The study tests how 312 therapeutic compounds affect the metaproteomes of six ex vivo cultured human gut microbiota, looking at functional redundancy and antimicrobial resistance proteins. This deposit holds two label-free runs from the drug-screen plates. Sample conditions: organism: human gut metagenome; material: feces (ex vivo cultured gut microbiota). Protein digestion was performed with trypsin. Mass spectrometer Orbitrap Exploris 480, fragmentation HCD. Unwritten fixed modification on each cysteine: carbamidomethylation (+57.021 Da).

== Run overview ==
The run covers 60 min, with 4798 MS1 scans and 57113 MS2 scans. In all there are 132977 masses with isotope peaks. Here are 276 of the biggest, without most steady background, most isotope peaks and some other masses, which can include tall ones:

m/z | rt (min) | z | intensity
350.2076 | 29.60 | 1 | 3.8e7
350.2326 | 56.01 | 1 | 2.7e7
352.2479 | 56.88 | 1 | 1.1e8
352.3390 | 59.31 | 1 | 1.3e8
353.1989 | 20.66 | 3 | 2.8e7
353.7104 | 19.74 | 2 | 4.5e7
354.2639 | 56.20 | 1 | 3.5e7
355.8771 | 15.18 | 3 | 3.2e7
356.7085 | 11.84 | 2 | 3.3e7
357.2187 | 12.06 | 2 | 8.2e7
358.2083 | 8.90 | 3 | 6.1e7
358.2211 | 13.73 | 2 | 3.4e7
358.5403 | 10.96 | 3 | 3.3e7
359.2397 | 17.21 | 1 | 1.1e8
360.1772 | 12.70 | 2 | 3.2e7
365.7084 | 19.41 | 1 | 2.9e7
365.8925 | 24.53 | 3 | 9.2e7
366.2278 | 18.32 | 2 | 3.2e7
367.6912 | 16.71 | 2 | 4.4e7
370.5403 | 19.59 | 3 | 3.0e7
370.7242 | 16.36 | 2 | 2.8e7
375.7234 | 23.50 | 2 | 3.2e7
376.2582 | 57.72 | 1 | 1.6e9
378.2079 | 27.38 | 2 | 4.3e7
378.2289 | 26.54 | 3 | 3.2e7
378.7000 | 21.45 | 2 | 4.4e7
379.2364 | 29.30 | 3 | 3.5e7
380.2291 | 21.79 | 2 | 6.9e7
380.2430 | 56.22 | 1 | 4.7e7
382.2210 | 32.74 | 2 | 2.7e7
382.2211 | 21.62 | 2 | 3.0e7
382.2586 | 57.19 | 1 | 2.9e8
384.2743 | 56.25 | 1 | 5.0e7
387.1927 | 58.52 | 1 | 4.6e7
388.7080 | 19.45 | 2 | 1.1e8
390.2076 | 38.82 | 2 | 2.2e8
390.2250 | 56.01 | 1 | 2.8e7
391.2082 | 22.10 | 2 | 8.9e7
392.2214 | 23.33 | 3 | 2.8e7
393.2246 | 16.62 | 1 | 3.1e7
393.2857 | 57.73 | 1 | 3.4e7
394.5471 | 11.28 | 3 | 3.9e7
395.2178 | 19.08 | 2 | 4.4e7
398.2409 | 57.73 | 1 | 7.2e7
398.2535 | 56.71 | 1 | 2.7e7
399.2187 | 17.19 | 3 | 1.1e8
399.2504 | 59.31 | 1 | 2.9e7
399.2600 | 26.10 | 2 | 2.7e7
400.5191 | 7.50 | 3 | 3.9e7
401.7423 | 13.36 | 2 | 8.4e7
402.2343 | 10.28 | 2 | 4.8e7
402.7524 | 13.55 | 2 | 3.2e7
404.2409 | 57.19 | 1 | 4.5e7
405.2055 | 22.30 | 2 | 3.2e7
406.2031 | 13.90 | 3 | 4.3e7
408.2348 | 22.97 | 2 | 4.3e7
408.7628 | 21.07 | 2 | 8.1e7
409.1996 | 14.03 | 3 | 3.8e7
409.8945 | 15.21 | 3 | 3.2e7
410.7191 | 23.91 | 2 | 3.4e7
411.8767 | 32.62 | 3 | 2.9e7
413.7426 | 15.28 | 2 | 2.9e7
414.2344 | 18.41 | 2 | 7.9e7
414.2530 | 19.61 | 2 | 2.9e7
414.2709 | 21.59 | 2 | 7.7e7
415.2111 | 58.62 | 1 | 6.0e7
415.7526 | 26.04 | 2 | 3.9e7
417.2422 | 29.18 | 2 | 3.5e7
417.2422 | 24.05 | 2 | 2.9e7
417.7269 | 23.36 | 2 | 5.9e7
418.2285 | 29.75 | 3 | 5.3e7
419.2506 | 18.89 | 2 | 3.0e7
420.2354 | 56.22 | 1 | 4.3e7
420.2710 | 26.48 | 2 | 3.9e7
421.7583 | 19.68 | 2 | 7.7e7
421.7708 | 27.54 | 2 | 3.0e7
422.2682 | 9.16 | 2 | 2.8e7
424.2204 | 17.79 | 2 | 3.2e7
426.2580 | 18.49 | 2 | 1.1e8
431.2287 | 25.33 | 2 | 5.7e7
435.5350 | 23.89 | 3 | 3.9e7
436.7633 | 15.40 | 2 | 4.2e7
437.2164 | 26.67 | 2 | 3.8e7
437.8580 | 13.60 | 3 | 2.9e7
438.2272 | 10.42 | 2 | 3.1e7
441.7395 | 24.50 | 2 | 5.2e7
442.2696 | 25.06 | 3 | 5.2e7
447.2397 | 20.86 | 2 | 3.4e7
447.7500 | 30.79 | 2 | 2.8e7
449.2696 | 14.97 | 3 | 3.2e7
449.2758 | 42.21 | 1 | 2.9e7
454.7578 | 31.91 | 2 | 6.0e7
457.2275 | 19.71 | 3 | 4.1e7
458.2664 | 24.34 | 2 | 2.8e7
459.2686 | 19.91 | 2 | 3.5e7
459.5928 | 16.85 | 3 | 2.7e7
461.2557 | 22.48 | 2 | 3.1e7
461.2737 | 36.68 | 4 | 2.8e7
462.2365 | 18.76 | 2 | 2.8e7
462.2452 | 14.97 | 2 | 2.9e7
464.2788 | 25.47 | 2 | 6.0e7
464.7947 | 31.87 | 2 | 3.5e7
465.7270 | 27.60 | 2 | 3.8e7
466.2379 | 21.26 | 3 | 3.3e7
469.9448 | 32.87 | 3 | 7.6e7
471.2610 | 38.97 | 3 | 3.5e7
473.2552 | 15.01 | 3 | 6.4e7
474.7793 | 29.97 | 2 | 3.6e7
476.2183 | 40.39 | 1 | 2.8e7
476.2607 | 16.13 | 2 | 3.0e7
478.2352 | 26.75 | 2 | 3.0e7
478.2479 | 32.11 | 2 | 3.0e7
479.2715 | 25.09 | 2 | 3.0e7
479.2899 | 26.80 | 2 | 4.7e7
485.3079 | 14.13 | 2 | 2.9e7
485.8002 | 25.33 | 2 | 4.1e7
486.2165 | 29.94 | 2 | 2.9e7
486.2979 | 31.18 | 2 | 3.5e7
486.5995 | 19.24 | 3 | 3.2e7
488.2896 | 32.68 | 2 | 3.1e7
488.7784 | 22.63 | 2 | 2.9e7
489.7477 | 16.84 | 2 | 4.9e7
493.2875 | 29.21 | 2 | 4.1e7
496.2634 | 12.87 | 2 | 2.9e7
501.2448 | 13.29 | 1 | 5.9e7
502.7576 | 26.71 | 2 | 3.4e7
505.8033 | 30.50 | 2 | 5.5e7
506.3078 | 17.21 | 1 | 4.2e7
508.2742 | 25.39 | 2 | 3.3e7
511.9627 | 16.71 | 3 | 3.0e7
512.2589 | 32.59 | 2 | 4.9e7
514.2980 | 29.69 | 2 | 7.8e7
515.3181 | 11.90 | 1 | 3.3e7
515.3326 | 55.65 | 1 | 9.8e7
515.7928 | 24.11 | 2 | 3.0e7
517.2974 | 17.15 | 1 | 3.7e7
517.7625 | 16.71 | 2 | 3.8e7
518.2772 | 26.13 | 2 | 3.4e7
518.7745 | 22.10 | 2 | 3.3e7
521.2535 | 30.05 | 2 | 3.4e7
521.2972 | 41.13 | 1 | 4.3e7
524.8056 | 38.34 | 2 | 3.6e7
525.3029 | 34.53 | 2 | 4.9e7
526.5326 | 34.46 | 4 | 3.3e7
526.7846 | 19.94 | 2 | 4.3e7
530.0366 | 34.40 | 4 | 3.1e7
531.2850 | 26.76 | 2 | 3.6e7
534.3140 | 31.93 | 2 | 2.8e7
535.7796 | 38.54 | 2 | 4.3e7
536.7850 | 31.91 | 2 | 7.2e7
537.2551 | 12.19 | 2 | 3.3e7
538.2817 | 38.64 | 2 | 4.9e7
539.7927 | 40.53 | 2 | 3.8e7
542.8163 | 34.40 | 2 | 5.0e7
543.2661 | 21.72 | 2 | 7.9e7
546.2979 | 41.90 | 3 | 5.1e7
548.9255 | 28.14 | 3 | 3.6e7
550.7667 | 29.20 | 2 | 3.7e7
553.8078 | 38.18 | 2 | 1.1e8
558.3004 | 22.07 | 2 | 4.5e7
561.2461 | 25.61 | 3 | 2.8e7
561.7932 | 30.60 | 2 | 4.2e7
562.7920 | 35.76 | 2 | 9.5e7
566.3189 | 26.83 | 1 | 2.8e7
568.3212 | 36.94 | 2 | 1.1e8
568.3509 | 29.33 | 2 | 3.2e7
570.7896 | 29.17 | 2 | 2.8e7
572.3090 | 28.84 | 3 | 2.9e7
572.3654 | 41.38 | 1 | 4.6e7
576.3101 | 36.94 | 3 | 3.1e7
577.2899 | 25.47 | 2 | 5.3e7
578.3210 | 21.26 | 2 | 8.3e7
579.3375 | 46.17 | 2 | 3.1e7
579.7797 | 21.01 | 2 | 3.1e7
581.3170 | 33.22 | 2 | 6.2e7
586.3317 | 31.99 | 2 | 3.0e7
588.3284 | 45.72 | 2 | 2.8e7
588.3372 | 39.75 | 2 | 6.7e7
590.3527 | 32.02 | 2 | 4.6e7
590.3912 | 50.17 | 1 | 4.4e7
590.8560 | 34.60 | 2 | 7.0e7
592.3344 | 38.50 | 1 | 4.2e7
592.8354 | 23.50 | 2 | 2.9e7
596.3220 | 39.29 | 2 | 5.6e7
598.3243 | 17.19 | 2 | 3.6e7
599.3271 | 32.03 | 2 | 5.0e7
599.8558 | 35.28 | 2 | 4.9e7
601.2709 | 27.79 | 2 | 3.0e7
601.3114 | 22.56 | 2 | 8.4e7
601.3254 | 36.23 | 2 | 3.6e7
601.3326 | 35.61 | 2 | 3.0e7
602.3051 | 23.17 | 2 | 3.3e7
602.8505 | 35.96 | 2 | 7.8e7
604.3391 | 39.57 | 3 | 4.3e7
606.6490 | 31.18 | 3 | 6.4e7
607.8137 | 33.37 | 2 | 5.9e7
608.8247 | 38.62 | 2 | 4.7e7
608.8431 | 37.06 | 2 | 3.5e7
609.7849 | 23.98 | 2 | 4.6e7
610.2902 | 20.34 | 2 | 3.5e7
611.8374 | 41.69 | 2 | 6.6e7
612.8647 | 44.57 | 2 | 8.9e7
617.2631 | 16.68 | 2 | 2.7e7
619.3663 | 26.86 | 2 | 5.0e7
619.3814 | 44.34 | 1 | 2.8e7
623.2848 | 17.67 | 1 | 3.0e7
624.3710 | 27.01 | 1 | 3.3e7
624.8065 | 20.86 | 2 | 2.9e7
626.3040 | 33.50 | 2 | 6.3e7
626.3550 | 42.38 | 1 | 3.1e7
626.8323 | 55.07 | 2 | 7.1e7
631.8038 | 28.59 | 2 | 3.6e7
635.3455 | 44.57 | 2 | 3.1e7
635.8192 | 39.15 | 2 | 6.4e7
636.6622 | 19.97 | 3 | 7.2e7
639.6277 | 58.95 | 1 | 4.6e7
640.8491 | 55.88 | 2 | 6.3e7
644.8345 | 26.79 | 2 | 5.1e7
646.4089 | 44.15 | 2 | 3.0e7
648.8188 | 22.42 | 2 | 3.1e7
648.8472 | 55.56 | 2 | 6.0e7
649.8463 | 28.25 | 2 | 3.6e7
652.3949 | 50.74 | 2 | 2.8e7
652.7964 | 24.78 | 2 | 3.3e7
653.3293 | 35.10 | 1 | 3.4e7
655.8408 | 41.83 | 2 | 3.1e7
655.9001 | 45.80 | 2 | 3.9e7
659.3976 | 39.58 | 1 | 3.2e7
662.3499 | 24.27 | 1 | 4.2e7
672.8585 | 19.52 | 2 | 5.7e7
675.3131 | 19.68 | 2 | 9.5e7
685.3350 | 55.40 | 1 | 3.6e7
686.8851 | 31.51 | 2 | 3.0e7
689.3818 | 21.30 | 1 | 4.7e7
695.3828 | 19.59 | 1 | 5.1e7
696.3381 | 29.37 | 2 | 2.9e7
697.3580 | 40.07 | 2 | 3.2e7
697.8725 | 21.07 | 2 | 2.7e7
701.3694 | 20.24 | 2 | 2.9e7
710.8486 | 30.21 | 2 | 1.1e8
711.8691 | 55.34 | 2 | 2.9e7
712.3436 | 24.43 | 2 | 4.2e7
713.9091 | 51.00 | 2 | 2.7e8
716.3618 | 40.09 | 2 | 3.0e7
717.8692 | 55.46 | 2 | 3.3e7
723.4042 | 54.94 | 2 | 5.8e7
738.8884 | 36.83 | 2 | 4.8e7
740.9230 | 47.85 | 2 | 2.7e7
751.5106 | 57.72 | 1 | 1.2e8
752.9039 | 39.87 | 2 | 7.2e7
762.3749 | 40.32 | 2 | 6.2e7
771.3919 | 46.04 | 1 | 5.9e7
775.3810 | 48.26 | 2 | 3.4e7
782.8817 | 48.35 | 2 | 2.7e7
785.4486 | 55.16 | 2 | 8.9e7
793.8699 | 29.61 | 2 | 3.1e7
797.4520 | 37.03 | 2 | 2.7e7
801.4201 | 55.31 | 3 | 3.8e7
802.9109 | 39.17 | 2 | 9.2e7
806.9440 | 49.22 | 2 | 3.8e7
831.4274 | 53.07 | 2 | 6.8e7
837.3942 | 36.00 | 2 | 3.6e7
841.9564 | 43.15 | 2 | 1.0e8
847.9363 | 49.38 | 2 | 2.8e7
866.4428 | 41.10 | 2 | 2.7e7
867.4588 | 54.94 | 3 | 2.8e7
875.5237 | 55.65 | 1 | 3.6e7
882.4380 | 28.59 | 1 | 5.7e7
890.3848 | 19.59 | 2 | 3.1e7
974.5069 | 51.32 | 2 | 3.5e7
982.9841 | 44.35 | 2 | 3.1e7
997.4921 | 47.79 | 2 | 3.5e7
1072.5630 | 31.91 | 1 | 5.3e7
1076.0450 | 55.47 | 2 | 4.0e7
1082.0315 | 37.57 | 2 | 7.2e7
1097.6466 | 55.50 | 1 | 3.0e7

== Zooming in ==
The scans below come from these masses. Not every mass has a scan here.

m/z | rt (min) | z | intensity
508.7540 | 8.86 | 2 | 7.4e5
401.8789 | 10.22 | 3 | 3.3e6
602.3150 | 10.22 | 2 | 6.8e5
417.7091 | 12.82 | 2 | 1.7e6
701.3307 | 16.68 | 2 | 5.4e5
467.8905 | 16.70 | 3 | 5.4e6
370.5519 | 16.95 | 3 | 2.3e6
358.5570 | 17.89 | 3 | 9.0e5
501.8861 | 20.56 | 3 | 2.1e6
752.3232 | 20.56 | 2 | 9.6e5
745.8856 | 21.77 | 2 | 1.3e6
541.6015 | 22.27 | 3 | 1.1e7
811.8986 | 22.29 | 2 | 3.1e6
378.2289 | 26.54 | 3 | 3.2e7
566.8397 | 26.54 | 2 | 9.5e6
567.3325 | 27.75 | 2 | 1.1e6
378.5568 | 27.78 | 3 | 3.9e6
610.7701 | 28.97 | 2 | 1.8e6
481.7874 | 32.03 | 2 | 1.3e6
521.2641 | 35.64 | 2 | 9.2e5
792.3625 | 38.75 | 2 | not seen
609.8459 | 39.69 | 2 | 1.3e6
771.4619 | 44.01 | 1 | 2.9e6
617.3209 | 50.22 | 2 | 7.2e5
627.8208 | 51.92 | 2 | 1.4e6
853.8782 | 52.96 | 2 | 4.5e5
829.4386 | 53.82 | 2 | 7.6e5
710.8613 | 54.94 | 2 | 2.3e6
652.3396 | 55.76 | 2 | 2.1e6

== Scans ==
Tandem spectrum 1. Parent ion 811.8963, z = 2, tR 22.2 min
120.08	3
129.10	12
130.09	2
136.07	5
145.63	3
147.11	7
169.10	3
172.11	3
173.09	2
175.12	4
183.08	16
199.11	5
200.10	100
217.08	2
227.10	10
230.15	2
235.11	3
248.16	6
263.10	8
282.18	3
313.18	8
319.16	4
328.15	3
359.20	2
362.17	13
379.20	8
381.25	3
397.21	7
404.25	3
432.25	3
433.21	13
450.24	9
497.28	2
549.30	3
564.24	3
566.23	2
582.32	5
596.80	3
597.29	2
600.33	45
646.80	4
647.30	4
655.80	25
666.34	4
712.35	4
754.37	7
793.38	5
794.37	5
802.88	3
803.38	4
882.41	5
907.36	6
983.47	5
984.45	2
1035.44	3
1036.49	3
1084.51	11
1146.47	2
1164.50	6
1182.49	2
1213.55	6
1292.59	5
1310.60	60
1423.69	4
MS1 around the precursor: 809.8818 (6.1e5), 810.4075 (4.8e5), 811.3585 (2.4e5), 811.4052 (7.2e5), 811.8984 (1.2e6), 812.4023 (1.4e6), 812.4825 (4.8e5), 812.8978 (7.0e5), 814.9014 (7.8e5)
Likeliest peptide: AQIPETTSEFDKEK
Match confidence: secure, 99%
What each peak is: 147.11 is y1, 404.25 is y3, 666.34 is y5, 882.41 is y7, 983.47 is y8, 1084.51 is y9, 1213.55 is y10, 1310.60 is y11, 655.80 is y11^2, 1423.69 is y12, 712.35 is y12^2, 200.10 is b2, 313.18 is b3, 129.10 is y1-H2O, 130.09 is y1-NH3, 1292.59 is y11-H2O, 646.80 is y11-H2O^2, 183.08 is b2-NH3, 172.11 is a2, 802.88 is precursor-H2O^2, 803.38 is precursor-NH3^2, 199.11 is internal-PE-CO, 217.08 is internal-SE, 227.10 is internal-PE, 235.11 is internal-FD-CO, 263.10 is internal-FD, 328.15 is internal-PET, 120.08 is Imm-F, 647.30 is y11-H2O^2 iso1

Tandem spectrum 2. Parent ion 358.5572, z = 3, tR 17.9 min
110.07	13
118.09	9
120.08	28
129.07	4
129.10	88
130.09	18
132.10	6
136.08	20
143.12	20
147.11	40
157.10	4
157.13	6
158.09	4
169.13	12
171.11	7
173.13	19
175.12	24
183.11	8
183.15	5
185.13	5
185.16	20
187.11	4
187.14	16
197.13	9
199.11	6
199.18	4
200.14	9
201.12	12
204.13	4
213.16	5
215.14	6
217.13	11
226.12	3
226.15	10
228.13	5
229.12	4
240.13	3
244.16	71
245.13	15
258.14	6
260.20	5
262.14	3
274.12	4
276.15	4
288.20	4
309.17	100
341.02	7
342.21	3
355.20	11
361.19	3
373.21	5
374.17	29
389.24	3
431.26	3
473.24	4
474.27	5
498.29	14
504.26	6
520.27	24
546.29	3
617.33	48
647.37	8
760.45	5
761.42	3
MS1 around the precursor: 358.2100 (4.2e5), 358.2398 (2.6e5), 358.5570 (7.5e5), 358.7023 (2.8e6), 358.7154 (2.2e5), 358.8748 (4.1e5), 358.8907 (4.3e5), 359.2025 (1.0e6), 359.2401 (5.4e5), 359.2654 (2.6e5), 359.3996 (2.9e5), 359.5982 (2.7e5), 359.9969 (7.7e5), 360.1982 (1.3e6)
Likeliest peptide: IVTLDKSGIK
Match confidence: favoured, 80%
Runners-up: something else (outside chance, 20%)
What each peak is: 147.11 is y1, 260.20 is y2, 647.37 is y6, 760.45 is y7, 431.26 is y8^2, 213.16 is b2, 129.10 is y1-H2O, 130.09 is y1-NH3, 185.16 is a2

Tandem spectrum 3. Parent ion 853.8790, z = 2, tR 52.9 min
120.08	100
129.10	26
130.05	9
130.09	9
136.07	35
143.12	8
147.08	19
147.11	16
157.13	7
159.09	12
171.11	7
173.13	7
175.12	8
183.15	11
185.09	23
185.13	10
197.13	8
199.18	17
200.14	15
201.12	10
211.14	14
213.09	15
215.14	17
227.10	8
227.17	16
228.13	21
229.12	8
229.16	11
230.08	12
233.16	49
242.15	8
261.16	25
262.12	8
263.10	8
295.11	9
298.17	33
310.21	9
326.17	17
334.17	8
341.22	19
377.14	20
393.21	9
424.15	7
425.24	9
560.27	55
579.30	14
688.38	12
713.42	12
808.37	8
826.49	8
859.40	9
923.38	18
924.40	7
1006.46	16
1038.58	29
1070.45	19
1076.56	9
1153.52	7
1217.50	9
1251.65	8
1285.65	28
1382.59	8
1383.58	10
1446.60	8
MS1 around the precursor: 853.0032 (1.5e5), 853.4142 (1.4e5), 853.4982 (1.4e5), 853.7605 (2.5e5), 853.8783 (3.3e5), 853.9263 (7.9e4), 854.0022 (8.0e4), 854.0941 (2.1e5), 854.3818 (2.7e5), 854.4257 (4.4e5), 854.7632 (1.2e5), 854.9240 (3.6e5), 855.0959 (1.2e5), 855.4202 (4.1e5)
Likeliest peptide: IFNDFFDNDWM(ox)VK
Match confidence: secure, 99%
What each peak is: 147.11 is y1, 393.21 is y3, 579.30 is y4, 808.37 is y6, 923.38 is y7, 1070.45 is y8, 1446.60 is y11, 261.16 is b2, 129.10 is y1-H2O, 130.09 is y1-NH3, 229.16 is y2-NH3, 859.40 is y7-CH4SO, 1006.46 is y8-CH4SO, 1153.52 is y9-CH4SO, 1382.59 is y11-CH4SO, 233.16 is a2, 377.14 is internal-FND, 120.08 is Imm-F, 159.09 is Imm-W

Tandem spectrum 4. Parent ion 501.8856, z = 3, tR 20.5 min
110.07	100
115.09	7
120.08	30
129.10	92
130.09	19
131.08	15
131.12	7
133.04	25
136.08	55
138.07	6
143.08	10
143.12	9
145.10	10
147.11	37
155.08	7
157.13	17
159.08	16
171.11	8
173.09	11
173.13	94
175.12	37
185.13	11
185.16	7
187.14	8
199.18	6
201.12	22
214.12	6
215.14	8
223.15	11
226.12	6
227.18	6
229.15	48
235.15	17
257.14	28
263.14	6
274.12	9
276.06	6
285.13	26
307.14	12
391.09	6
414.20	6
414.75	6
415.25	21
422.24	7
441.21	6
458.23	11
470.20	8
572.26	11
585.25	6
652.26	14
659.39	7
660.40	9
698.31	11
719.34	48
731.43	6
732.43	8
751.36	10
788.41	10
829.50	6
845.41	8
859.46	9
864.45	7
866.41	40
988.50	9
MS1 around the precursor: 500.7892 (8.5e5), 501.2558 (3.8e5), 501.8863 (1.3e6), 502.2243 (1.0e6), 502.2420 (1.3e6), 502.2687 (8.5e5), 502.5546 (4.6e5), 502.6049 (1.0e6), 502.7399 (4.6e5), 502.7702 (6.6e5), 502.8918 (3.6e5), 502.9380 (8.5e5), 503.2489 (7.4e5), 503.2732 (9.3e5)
Likeliest peptide: SLCDDSKLDYCK
Match confidence: secure, 99%
What each peak is: 147.11 is y1, 307.14 is y2, 470.20 is y3, 698.31 is y5, 652.26 is y10^2, 201.12 is b2, 129.10 is y1-H2O, 130.09 is y1-NH3, 173.13 is a2, 391.09 is internal-CDD, 133.04 is Imm-C(cam), 136.08 is Imm-Y

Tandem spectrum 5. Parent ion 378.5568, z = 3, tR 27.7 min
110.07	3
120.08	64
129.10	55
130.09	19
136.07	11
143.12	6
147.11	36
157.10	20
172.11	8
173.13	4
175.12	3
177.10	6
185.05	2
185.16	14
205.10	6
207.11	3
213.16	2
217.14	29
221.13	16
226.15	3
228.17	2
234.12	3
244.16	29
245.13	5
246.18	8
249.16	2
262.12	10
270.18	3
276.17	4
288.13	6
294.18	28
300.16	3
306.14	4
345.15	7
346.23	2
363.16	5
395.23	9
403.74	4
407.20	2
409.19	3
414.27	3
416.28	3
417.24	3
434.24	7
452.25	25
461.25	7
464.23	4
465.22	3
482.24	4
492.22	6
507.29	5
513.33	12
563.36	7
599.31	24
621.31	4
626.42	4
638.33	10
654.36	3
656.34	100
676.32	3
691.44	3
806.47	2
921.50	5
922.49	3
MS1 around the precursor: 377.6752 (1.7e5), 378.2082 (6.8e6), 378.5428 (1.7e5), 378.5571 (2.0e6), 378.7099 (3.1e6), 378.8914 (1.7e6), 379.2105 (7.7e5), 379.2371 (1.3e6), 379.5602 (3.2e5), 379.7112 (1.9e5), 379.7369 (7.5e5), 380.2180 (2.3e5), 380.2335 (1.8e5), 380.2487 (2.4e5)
Likeliest peptide: VLN(deam)DKFGIVK
Match confidence: secure, 99%
What each peak is: 147.11 is y1, 246.18 is y2, 416.28 is y4, 563.36 is y5, 691.44 is y6, 346.23 is y6^2, 806.47 is y7, 403.74 is y7^2, 921.50 is y8, 461.25 is y8^2, 213.16 is b2, 129.10 is y1-H2O, 130.09 is y1-NH3, 228.17 is y2-H2O, 395.23 is y7-NH3^2, 452.25 is y8-H2O^2, 185.16 is a2, 270.18 is internal-GIV, 120.08 is Imm-F

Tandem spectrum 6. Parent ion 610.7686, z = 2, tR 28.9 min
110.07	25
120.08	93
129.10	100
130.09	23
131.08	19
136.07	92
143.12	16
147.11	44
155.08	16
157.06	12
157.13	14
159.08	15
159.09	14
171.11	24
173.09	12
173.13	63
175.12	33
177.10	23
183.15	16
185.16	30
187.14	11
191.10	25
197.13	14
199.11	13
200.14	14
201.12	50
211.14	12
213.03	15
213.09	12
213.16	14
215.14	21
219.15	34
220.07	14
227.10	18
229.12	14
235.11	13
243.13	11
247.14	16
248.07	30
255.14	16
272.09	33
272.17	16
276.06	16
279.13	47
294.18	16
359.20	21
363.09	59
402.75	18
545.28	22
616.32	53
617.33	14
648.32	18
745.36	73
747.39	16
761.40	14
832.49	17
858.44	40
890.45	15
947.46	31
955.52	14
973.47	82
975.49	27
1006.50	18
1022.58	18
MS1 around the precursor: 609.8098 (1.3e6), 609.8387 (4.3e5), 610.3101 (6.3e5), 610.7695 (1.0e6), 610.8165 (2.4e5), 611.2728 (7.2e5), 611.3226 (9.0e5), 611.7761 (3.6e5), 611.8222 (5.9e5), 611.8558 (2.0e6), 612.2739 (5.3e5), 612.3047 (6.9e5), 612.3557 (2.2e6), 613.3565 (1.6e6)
Likeliest peptide: SCDIEAWSPR
Match confidence: secure, 99%
What each peak is: 175.12 is y1, 272.17 is y2, 359.20 is y3, 545.28 is y4, 616.32 is y5, 745.36 is y6, 858.44 is y7, 973.47 is y8, 248.07 is b2, 363.09 is b3, 255.14 is y2-NH3, 220.07 is a2, 159.09 is Imm-W

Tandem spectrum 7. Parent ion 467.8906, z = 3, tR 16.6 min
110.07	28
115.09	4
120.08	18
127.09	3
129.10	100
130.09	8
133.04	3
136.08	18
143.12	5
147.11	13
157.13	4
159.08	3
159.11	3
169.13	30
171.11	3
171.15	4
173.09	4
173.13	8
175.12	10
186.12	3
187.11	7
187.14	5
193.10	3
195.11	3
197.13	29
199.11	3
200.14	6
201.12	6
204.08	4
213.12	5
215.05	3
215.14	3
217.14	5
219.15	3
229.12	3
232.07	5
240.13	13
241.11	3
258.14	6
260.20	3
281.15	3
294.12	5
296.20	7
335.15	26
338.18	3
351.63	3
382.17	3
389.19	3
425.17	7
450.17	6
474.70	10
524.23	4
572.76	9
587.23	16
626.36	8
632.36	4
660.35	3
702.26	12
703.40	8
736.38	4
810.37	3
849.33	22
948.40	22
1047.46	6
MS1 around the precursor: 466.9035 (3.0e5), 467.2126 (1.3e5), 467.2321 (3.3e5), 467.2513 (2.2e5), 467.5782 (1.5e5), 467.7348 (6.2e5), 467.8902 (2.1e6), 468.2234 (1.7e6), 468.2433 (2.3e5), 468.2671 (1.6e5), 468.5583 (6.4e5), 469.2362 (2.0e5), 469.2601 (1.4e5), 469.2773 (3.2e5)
Likeliest peptide: KEPVVFDHDCR
Match confidence: secure, 99%
What each peak is: 175.12 is y1, 335.15 is y2, 450.17 is y3, 587.23 is y4, 294.12 is y4^2, 702.26 is y5, 351.63 is y5^2, 849.33 is y6, 425.17 is y6^2, 948.40 is y7, 474.70 is y7^2, 1047.46 is y8, 524.23 is y8^2, 572.76 is y9^2, 258.14 is b2, 240.13 is b2-H2O, 296.20 is internal-PVV, 110.07 is Imm-H, 120.08 is Imm-F, 133.04 is Imm-C(cam)

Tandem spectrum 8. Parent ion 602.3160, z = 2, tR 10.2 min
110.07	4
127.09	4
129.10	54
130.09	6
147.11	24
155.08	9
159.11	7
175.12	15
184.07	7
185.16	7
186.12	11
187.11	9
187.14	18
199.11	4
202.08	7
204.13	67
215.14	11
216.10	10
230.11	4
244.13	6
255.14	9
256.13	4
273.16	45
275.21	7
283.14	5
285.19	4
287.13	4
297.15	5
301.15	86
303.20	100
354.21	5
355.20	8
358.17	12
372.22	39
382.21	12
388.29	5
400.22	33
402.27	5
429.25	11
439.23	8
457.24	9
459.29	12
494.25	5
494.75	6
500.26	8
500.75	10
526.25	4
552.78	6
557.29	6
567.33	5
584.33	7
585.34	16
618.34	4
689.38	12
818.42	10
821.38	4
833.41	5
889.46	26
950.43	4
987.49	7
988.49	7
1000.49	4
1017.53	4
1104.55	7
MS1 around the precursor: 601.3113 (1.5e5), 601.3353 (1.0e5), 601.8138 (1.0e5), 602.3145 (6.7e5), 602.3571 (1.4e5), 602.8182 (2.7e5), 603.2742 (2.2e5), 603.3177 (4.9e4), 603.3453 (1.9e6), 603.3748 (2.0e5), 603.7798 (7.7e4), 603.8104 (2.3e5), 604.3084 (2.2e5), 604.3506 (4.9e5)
Likeliest peptide: VSQAEADDIKK
Match confidence: secure, 99%
What each peak is: 147.11 is y1, 275.21 is y2, 388.29 is y3, 618.34 is y5, 689.38 is y6, 818.42 is y7, 889.46 is y8, 1104.55 is y10, 552.78 is y10^2, 187.11 is b2, 129.10 is y1-H2O, 130.09 is y1-NH3, 1000.49 is y9-NH3, 500.26 is y9-H2O^2, 500.75 is y9-NH3^2, 297.15 is b3-H2O, 159.11 is a2

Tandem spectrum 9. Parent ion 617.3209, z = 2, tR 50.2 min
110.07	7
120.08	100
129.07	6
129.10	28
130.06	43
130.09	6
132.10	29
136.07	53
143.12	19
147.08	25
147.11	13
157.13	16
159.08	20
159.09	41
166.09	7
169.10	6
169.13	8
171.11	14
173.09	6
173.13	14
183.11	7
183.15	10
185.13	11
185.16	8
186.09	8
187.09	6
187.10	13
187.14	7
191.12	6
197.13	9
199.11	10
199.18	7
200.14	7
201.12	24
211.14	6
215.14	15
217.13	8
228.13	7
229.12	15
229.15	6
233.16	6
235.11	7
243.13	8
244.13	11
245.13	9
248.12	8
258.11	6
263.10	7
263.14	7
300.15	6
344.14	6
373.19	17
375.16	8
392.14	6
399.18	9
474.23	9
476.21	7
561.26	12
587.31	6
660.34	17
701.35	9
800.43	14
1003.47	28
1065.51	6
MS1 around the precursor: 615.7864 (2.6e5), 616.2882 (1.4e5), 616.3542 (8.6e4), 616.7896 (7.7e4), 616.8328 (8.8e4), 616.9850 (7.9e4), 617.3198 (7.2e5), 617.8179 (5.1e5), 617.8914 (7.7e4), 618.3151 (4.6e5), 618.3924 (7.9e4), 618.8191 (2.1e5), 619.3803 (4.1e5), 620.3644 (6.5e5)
Likeliest peptide: AFQELN(deam)AIDVL
Match confidence: uncertain, 40%
Runners-up: something else (uncertain, 60%)
What each peak is: 132.10 is y1, 476.21 is b4, 1003.47 is b9, 191.12 is a2, 120.08 is Imm-F

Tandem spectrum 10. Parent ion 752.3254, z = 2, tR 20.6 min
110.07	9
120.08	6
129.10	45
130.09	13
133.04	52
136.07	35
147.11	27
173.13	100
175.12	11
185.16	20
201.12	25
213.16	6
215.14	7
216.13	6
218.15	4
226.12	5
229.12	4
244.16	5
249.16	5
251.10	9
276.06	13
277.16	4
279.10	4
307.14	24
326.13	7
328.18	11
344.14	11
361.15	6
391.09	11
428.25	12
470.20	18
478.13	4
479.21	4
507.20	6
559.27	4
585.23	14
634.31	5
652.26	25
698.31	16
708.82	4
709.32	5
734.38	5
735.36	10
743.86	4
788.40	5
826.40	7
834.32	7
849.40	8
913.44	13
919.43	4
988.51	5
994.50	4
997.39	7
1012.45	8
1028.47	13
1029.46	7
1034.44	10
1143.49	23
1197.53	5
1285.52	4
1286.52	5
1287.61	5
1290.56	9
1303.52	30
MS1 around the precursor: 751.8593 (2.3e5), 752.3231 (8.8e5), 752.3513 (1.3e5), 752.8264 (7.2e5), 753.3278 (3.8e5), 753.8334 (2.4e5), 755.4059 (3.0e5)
The same neutral mass as scan 4, at another charge and at about the same time. Recurring here: scan 4's b2, y1, y2, y3, y5 and y10^2.
Likeliest peptide: SLCDDSKLDYCK
Match confidence: secure, 99%
What each peak is: 147.11 is y1, 307.14 is y2, 470.20 is y3, 585.23 is y4, 698.31 is y5, 826.40 is y6, 913.44 is y7, 1028.47 is y8, 1143.49 is y9, 1303.52 is y10, 652.26 is y10^2, 201.12 is b2, 361.15 is b3, 1034.44 is b9, 129.10 is y1-H2O, 130.09 is y1-NH3, 1285.52 is y10-H2O, 173.13 is a2, 216.13 is internal-SK, 229.12 is internal-LD, 251.10 is internal-DY-CO, 276.06 is internal-CD, 279.10 is internal-DY, 391.09 is internal-CDD, 133.04 is Imm-C(cam), 136.07 is Imm-Y, 1286.52 is y10-H2O iso1

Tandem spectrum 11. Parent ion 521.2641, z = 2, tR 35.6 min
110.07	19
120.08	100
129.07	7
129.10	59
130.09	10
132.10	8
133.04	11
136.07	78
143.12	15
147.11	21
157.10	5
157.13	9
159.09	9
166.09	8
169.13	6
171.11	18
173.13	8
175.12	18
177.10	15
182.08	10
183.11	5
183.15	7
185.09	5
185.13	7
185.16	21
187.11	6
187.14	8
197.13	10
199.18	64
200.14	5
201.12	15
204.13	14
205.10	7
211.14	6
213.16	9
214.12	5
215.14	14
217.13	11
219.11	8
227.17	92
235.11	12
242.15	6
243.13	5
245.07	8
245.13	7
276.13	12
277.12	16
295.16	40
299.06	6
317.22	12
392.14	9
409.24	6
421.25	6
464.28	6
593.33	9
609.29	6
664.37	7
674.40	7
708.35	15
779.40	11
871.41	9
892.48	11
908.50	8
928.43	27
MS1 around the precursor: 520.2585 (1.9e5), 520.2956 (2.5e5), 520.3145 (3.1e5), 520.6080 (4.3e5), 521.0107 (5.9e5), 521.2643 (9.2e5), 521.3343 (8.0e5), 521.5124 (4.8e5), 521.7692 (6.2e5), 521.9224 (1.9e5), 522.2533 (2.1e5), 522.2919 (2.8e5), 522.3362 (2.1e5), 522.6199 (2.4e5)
Likeliest peptide: LGYDEFLGK
Match confidence: secure, 99%
What each peak is: 147.11 is y1, 204.13 is y2, 317.22 is y3, 464.28 is y4, 593.33 is y5, 708.35 is y6, 871.41 is y7, 928.43 is y8, 171.11 is b2, 129.10 is y1-H2O, 130.09 is y1-NH3, 187.11 is y2-NH3, 143.12 is a2, 392.14 is internal-DEF, 120.08 is Imm-F, 136.07 is Imm-Y

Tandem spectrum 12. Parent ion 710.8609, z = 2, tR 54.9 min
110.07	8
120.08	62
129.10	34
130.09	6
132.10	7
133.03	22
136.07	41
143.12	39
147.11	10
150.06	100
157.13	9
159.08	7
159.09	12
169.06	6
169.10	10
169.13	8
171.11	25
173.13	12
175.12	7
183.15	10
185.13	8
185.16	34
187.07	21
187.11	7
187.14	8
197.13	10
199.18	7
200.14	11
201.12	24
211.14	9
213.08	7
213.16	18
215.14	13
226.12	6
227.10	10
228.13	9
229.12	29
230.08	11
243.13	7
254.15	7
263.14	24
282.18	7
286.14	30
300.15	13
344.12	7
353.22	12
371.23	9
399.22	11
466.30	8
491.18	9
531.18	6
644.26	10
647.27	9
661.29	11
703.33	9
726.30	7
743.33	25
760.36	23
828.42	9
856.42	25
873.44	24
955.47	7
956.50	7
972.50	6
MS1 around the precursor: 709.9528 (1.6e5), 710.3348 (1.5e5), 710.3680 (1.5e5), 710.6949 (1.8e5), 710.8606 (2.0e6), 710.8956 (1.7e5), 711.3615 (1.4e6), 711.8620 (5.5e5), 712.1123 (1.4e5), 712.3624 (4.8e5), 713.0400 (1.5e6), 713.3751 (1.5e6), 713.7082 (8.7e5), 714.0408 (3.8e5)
Likeliest peptide: VINDNFGIVEGLM
Match confidence: secure, 99%
What each peak is: 150.06 is y1, 263.14 is y2, 213.16 is b2, 703.33 is b6, 760.36 is b7, 873.44 is b8, 972.50 is b9, 743.33 is b7-NH3, 856.42 is b8-NH3, 955.47 is b9-NH3, 185.16 is a2, 286.14 is internal-VEG, 300.15 is internal-EGL, 344.12 is internal-NDN, 399.22 is internal-GIVE, 491.18 is internal-NDNF, 120.08 is Imm-F

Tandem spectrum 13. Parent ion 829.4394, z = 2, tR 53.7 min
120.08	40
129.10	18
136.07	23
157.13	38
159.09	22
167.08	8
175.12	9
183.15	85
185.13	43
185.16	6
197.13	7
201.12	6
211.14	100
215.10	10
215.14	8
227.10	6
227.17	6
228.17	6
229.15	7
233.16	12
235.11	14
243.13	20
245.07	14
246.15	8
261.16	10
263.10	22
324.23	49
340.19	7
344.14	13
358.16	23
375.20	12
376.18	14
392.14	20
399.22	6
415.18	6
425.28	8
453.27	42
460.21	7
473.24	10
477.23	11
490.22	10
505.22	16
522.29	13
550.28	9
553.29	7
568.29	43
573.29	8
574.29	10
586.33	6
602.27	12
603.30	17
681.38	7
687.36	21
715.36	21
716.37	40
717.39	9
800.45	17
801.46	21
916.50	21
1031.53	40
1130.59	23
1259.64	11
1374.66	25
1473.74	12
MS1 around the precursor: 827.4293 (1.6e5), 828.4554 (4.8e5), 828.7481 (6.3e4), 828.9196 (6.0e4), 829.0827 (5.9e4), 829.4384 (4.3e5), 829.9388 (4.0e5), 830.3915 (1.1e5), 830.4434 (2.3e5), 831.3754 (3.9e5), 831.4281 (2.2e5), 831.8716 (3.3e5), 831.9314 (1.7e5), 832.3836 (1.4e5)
Likeliest peptide: AIVDEVDSILIDEAR
Match confidence: favoured, 70%
Runners-up: ALVDEVDSILIDEAR (outside chance, 30%)
These differ only by I and L, which have the same mass.
What each peak is (top candidate): 175.12 is y1, 246.15 is y2, 375.20 is y3, 490.22 is y4, 603.30 is y5, 716.37 is y6, 916.50 is y8, 1031.53 is y9, 1130.59 is y10, 1259.64 is y11, 1374.66 is y12, 1473.74 is y13, 185.13 is b2, 399.22 is b4, 157.13 is a2, 344.14 is internal-VDE, 358.16 is internal-IDE

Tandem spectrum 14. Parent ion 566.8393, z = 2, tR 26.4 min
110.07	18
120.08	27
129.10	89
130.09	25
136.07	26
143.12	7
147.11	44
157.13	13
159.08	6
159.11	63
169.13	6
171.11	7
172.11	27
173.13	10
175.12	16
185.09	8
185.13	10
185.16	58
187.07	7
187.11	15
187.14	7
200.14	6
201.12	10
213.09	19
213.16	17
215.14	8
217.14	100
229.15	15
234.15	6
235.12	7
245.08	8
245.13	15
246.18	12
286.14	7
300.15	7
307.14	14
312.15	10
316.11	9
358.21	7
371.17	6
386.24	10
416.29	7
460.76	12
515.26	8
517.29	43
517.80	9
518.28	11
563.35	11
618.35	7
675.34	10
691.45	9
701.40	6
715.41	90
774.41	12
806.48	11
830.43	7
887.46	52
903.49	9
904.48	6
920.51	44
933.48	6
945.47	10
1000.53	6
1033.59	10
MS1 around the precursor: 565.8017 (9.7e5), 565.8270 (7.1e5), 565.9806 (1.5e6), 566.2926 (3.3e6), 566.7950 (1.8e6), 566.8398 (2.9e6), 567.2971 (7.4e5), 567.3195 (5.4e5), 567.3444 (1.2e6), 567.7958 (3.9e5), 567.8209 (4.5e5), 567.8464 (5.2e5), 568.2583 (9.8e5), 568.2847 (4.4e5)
Against scan 5, this peptide measures about 0.98 Da lighter. Shared peaks include that scan's b2, y1, y2, y4, y5, y6 and y7. Shifted by that mass, divided by the ion's charge: scan 5's y8 to 920.51, y8^2 to 460.76.
Likeliest peptide: VLNDKFGIVK
Match confidence: secure, 99%
What each peak is: 147.11 is y1, 246.18 is y2, 416.29 is y4, 563.35 is y5, 691.45 is y6, 806.48 is y7, 920.51 is y8, 460.76 is y8^2, 1033.59 is y9, 213.16 is b2, 774.41 is b7, 129.10 is y1-H2O, 130.09 is y1-NH3, 229.15 is y2-NH3, 903.49 is y8-NH3, 185.16 is a2, 120.08 is Imm-F

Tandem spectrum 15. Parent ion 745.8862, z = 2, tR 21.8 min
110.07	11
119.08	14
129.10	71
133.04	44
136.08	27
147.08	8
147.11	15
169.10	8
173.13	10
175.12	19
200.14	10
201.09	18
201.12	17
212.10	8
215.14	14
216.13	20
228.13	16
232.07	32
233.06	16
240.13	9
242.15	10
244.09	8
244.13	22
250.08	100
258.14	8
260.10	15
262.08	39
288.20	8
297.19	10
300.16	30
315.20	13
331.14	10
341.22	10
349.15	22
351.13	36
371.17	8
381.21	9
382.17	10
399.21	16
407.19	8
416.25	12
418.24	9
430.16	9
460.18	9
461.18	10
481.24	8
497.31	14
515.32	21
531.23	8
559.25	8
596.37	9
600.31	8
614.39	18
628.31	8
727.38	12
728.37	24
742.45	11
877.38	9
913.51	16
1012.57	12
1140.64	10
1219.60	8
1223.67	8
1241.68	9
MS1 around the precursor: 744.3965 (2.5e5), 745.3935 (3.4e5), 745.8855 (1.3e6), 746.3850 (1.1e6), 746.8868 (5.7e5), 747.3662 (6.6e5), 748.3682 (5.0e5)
Likeliest peptide: SKVTVVGAGNVGATCA
Match confidence: secure, 99%
What each peak is: 250.08 is y2, 351.13 is y3, 877.38 is y10, 216.13 is b2, 315.20 is b3, 416.25 is b4, 515.32 is b5, 614.39 is b6, 742.45 is b8, 913.51 is b10, 1012.57 is b11, 1140.64 is b13, 1241.68 is b14, 232.07 is y2-H2O, 461.18 is y5-H2O, 297.19 is b3-H2O, 497.31 is b5-H2O, 596.37 is b6-H2O, 1223.67 is b14-H2O, 228.13 is internal-VGA, 133.04 is Imm-C(cam)

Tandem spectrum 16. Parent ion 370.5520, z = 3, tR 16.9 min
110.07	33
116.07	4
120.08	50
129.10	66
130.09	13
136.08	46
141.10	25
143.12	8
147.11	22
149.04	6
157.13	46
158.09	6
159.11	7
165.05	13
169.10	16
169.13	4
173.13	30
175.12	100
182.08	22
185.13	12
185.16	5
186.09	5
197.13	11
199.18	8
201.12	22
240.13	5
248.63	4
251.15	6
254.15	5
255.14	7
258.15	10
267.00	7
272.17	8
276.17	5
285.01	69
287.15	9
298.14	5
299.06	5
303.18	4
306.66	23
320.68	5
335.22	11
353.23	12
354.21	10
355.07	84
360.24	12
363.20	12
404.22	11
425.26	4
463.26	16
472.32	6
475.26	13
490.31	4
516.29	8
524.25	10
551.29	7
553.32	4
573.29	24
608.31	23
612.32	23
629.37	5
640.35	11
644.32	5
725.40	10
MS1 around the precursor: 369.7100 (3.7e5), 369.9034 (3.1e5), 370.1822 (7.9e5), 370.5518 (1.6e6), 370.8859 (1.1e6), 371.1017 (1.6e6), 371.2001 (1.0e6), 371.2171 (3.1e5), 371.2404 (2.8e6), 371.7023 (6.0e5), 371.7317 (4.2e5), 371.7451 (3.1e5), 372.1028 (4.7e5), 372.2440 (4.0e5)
Likeliest peptide: ALSLIHDGKR
Match confidence: secure, 99%
What each peak is: 175.12 is y1, 360.24 is y3, 475.26 is y4, 612.32 is y5, 306.66 is y5^2, 725.40 is y6, 363.20 is y6^2, 463.26 is y8^2, 185.13 is b2, 404.22 is b8^2, 158.09 is y1-NH3, 254.15 is b3-H2O, 157.13 is a2, 110.07 is Imm-H

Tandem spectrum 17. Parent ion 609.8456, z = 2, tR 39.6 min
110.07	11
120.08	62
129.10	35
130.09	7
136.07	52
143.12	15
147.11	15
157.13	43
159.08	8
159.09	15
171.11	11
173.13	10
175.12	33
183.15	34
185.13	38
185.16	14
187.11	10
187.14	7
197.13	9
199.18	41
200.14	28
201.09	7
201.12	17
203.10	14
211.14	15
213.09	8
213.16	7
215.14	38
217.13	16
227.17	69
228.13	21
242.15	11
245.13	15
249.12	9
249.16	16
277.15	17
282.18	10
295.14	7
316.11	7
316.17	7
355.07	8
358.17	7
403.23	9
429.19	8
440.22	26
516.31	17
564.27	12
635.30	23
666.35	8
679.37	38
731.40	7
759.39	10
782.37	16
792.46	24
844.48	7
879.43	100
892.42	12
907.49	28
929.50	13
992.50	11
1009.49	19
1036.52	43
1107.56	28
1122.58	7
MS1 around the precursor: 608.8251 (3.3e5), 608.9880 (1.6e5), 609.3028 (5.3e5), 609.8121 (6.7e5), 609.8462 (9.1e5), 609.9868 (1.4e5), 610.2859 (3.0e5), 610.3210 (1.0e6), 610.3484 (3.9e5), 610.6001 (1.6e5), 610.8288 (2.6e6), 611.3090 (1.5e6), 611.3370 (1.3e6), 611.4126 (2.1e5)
Likeliest peptide: ILIPFATSGGSR
Match confidence: secure, 99%
What each peak is: 175.12 is y1, 564.27 is y6, 635.30 is y7, 782.37 is y8, 879.43 is y9, 440.22 is y9^2, 992.50 is y10, 227.17 is b2, 245.13 is y2-NH3, 199.18 is a2, 316.17 is internal-PFA, 120.08 is Imm-F

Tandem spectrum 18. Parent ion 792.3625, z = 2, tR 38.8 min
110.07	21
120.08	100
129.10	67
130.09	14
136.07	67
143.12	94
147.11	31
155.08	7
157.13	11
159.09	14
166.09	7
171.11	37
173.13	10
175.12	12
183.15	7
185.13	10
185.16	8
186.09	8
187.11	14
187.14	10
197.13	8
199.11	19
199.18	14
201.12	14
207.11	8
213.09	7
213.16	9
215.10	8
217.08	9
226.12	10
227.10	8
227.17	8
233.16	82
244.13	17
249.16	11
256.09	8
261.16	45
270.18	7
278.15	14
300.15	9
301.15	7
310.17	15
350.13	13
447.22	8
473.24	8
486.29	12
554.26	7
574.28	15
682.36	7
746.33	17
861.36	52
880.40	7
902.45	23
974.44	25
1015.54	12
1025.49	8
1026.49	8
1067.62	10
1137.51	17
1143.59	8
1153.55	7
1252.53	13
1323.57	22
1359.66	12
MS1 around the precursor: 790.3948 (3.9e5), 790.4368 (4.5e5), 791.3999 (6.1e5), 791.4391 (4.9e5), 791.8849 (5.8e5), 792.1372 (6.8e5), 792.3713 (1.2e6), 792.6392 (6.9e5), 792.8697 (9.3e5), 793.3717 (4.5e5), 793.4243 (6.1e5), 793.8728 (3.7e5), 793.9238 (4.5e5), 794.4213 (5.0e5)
Likeliest peptide: FLADYIN(deam)GDTYYK
Match confidence: secure, 99%
What each peak is: 147.11 is y1, 310.17 is y2, 473.24 is y3, 574.28 is y4, 746.33 is y6, 861.36 is y7, 974.44 is y8, 1137.51 is y9, 1252.53 is y10, 1323.57 is y11, 261.16 is b2, 447.22 is b4, 129.10 is y1-H2O, 130.09 is y1-NH3, 233.16 is a2, 157.13 is internal-LA-CO, 185.13 is internal-LA, 217.08 is internal-DT, 300.15 is internal-LAD, 350.13 is internal-ADY, 120.08 is Imm-F, 136.07 is Imm-Y

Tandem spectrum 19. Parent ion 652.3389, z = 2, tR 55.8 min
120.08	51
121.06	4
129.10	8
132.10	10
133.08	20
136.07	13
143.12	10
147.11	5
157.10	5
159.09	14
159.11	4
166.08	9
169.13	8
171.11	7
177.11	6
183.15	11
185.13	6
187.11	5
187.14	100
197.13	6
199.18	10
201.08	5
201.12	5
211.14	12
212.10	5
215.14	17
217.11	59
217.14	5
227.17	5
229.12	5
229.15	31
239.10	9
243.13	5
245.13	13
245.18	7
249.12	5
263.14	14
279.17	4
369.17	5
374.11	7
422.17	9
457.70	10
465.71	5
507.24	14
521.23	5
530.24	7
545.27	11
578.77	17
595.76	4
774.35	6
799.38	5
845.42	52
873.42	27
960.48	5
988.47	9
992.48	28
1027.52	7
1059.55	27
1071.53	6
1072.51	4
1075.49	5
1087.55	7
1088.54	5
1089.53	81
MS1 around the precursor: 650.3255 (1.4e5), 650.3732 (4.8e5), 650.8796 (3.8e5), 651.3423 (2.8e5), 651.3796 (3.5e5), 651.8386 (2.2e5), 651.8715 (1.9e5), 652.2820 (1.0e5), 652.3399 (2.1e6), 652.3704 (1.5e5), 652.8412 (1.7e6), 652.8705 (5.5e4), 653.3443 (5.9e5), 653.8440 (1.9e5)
Likeliest peptide: no peptide assigned

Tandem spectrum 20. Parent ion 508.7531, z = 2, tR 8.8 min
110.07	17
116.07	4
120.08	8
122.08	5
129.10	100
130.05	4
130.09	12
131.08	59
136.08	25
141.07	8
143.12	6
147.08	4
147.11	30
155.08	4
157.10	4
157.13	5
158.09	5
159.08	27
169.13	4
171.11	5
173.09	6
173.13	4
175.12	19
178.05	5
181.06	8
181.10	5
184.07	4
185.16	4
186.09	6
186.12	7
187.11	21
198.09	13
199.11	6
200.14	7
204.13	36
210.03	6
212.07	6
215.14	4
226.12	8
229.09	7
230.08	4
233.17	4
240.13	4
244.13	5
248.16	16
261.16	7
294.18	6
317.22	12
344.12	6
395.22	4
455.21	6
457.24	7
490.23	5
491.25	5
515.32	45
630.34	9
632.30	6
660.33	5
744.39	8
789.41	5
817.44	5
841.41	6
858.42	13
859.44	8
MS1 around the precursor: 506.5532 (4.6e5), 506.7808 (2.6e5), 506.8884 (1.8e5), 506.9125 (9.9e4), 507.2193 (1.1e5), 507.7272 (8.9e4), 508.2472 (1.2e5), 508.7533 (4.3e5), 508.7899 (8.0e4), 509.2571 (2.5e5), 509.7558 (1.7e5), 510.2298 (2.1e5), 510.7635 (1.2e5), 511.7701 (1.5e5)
Likeliest peptide: SANNDPTIGK
Match confidence: secure, 99%
What each peak is: 147.11 is y1, 204.13 is y2, 317.22 is y3, 515.32 is y5, 630.34 is y6, 744.39 is y7, 858.42 is y8, 159.08 is b2, 129.10 is y1-H2O, 130.09 is y1-NH3, 186.12 is y2-H2O, 187.11 is y2-NH3, 841.41 is y8-NH3, 141.07 is b2-H2O, 131.08 is a2, 344.12 is internal-NND

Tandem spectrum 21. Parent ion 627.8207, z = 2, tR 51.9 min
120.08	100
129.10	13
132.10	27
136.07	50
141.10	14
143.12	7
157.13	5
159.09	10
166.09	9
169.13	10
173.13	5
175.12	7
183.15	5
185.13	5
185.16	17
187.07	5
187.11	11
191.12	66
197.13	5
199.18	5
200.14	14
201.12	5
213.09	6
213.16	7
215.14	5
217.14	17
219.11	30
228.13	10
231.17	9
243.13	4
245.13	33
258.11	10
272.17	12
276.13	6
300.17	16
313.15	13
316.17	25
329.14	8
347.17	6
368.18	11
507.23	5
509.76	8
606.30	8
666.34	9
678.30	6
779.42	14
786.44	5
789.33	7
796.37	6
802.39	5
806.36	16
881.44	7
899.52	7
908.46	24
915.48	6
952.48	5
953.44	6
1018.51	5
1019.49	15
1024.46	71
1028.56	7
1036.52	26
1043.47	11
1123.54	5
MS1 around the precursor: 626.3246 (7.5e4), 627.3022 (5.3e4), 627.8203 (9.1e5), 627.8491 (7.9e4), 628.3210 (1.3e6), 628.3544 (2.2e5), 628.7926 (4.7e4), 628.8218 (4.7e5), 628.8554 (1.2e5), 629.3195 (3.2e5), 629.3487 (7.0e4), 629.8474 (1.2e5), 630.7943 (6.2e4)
Likeliest peptide: AFQELNAIDVL plus a sodium ion in place of a proton (+21.982 Da), site not determined
Match confidence: probable, 90%
What each peak is: 132.10 is y1, 231.17 is y2, 368.18 is y3, 666.34 is y6, 779.42 is y7, 908.46 is y8, 1036.52 is y9, 219.11 is b2, 347.17 is b3, 1024.46 is b9, 213.16 is y2-H2O, 1018.51 is y9-H2O, 1019.49 is y9-NH3, 191.12 is a2, 200.14 is internal-LN-CO, 215.14 is internal-EL-CO, 228.13 is internal-LN, 243.13 is internal-EL, 258.11 is internal-QE, 276.13 is internal-FQ, 120.08 is Imm-F

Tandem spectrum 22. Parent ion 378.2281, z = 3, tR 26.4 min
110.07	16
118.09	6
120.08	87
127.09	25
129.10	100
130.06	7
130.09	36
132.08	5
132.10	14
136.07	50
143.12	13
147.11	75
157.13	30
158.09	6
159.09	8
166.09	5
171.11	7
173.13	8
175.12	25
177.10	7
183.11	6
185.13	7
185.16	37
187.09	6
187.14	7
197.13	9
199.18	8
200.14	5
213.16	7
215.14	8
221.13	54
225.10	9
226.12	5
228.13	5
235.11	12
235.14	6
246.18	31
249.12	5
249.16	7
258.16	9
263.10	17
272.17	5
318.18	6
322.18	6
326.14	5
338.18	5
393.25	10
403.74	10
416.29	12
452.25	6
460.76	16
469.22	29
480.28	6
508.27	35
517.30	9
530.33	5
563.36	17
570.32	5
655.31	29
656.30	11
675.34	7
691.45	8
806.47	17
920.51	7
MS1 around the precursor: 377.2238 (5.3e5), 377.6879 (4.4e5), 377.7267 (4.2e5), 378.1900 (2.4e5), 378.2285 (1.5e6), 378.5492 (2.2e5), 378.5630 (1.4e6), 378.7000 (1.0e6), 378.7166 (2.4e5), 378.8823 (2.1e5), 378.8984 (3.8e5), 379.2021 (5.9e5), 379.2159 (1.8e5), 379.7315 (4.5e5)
The same neutral mass as scan 14, at another charge and at about the same time. Recurring here: scan 14's y1, y2, y4, y5, y6, y7, y8 and y8^2.
Likeliest peptide: VLNDKFGIVK
Match confidence: secure, 99%
What each peak is: 147.11 is y1, 246.18 is y2, 416.29 is y4, 563.36 is y5, 691.45 is y6, 806.47 is y7, 403.74 is y7^2, 920.51 is y8, 460.76 is y8^2, 517.30 is y9^2, 213.16 is b2, 570.32 is b5, 129.10 is y1-H2O, 130.09 is y1-NH3, 452.25 is y8-NH3^2, 185.16 is a2, 318.18 is internal-FGI, 120.08 is Imm-F

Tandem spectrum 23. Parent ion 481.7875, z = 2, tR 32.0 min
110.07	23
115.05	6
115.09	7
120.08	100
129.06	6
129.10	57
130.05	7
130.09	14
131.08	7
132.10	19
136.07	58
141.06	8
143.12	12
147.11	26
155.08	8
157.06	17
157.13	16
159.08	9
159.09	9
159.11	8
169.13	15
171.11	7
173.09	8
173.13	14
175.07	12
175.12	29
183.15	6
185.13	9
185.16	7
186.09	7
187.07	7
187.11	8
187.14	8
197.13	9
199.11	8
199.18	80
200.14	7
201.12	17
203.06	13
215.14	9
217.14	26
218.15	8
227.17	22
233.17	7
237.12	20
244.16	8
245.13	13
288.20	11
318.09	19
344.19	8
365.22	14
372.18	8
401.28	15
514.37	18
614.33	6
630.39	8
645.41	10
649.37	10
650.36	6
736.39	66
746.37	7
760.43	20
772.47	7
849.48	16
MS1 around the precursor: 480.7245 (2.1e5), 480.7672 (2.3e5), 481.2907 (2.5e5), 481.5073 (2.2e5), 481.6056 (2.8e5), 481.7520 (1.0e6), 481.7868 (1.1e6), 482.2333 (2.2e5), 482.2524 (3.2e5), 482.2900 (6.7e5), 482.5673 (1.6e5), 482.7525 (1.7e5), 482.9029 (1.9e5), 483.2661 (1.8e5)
Likeliest peptide: ILSGGGLFAK
Match confidence: probable, 95%
What each peak is: 147.11 is y1, 218.15 is y2, 365.22 is y3, 649.37 is y7, 736.39 is y8, 849.48 is y9, 227.17 is b2, 129.10 is y1-H2O, 130.09 is y1-NH3, 200.14 is y2-H2O, 201.12 is y2-NH3, 199.18 is a2, 120.08 is Imm-F

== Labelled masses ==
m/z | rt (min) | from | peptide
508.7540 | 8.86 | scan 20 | SANNDPTIGK
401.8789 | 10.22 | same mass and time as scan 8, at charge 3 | VSQAEADDIKK
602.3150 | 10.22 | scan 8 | VSQAEADDIKK
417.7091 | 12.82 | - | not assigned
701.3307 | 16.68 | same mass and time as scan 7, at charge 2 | KEPVVFDHDCR
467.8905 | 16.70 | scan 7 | KEPVVFDHDCR
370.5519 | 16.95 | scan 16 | ALSLIHDGKR
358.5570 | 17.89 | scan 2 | IVTLDKSGIK (uncertain)
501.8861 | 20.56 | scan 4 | SLCDDSKLDYCK
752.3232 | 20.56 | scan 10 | SLCDDSKLDYCK
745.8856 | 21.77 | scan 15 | SKVTVVGAGNVGATCA
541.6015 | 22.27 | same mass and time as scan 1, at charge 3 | AQIPETTSEFDKEK
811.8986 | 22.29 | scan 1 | AQIPETTSEFDKEK
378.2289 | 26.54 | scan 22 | VLNDKFGIVK
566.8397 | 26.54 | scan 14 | VLNDKFGIVK
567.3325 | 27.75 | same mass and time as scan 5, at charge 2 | VLN(deam)DKFGIVK
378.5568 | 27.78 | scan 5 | VLN(deam)DKFGIVK
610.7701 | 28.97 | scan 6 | SCDIEAWSPR
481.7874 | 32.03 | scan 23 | ILSGGGLFAK
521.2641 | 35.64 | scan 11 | LGYDEFLGK
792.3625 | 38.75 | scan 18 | FLADYIN(deam)GDTYYK
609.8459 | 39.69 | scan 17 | ILIPFATSGGSR
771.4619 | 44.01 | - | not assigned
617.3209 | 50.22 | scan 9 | AFQELN(deam)AIDVL (only a guess)
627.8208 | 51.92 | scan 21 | AFQELNAIDVL, carrying a sodium ion in place of a proton (+21.982 Da) at an undetermined site
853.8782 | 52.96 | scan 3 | IFNDFFDNDWM(ox)VK
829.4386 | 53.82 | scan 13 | AIVDEVDSILIDEAR (I or L uncertain)
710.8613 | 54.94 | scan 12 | VINDNFGIVEGLM
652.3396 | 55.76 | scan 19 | not assigned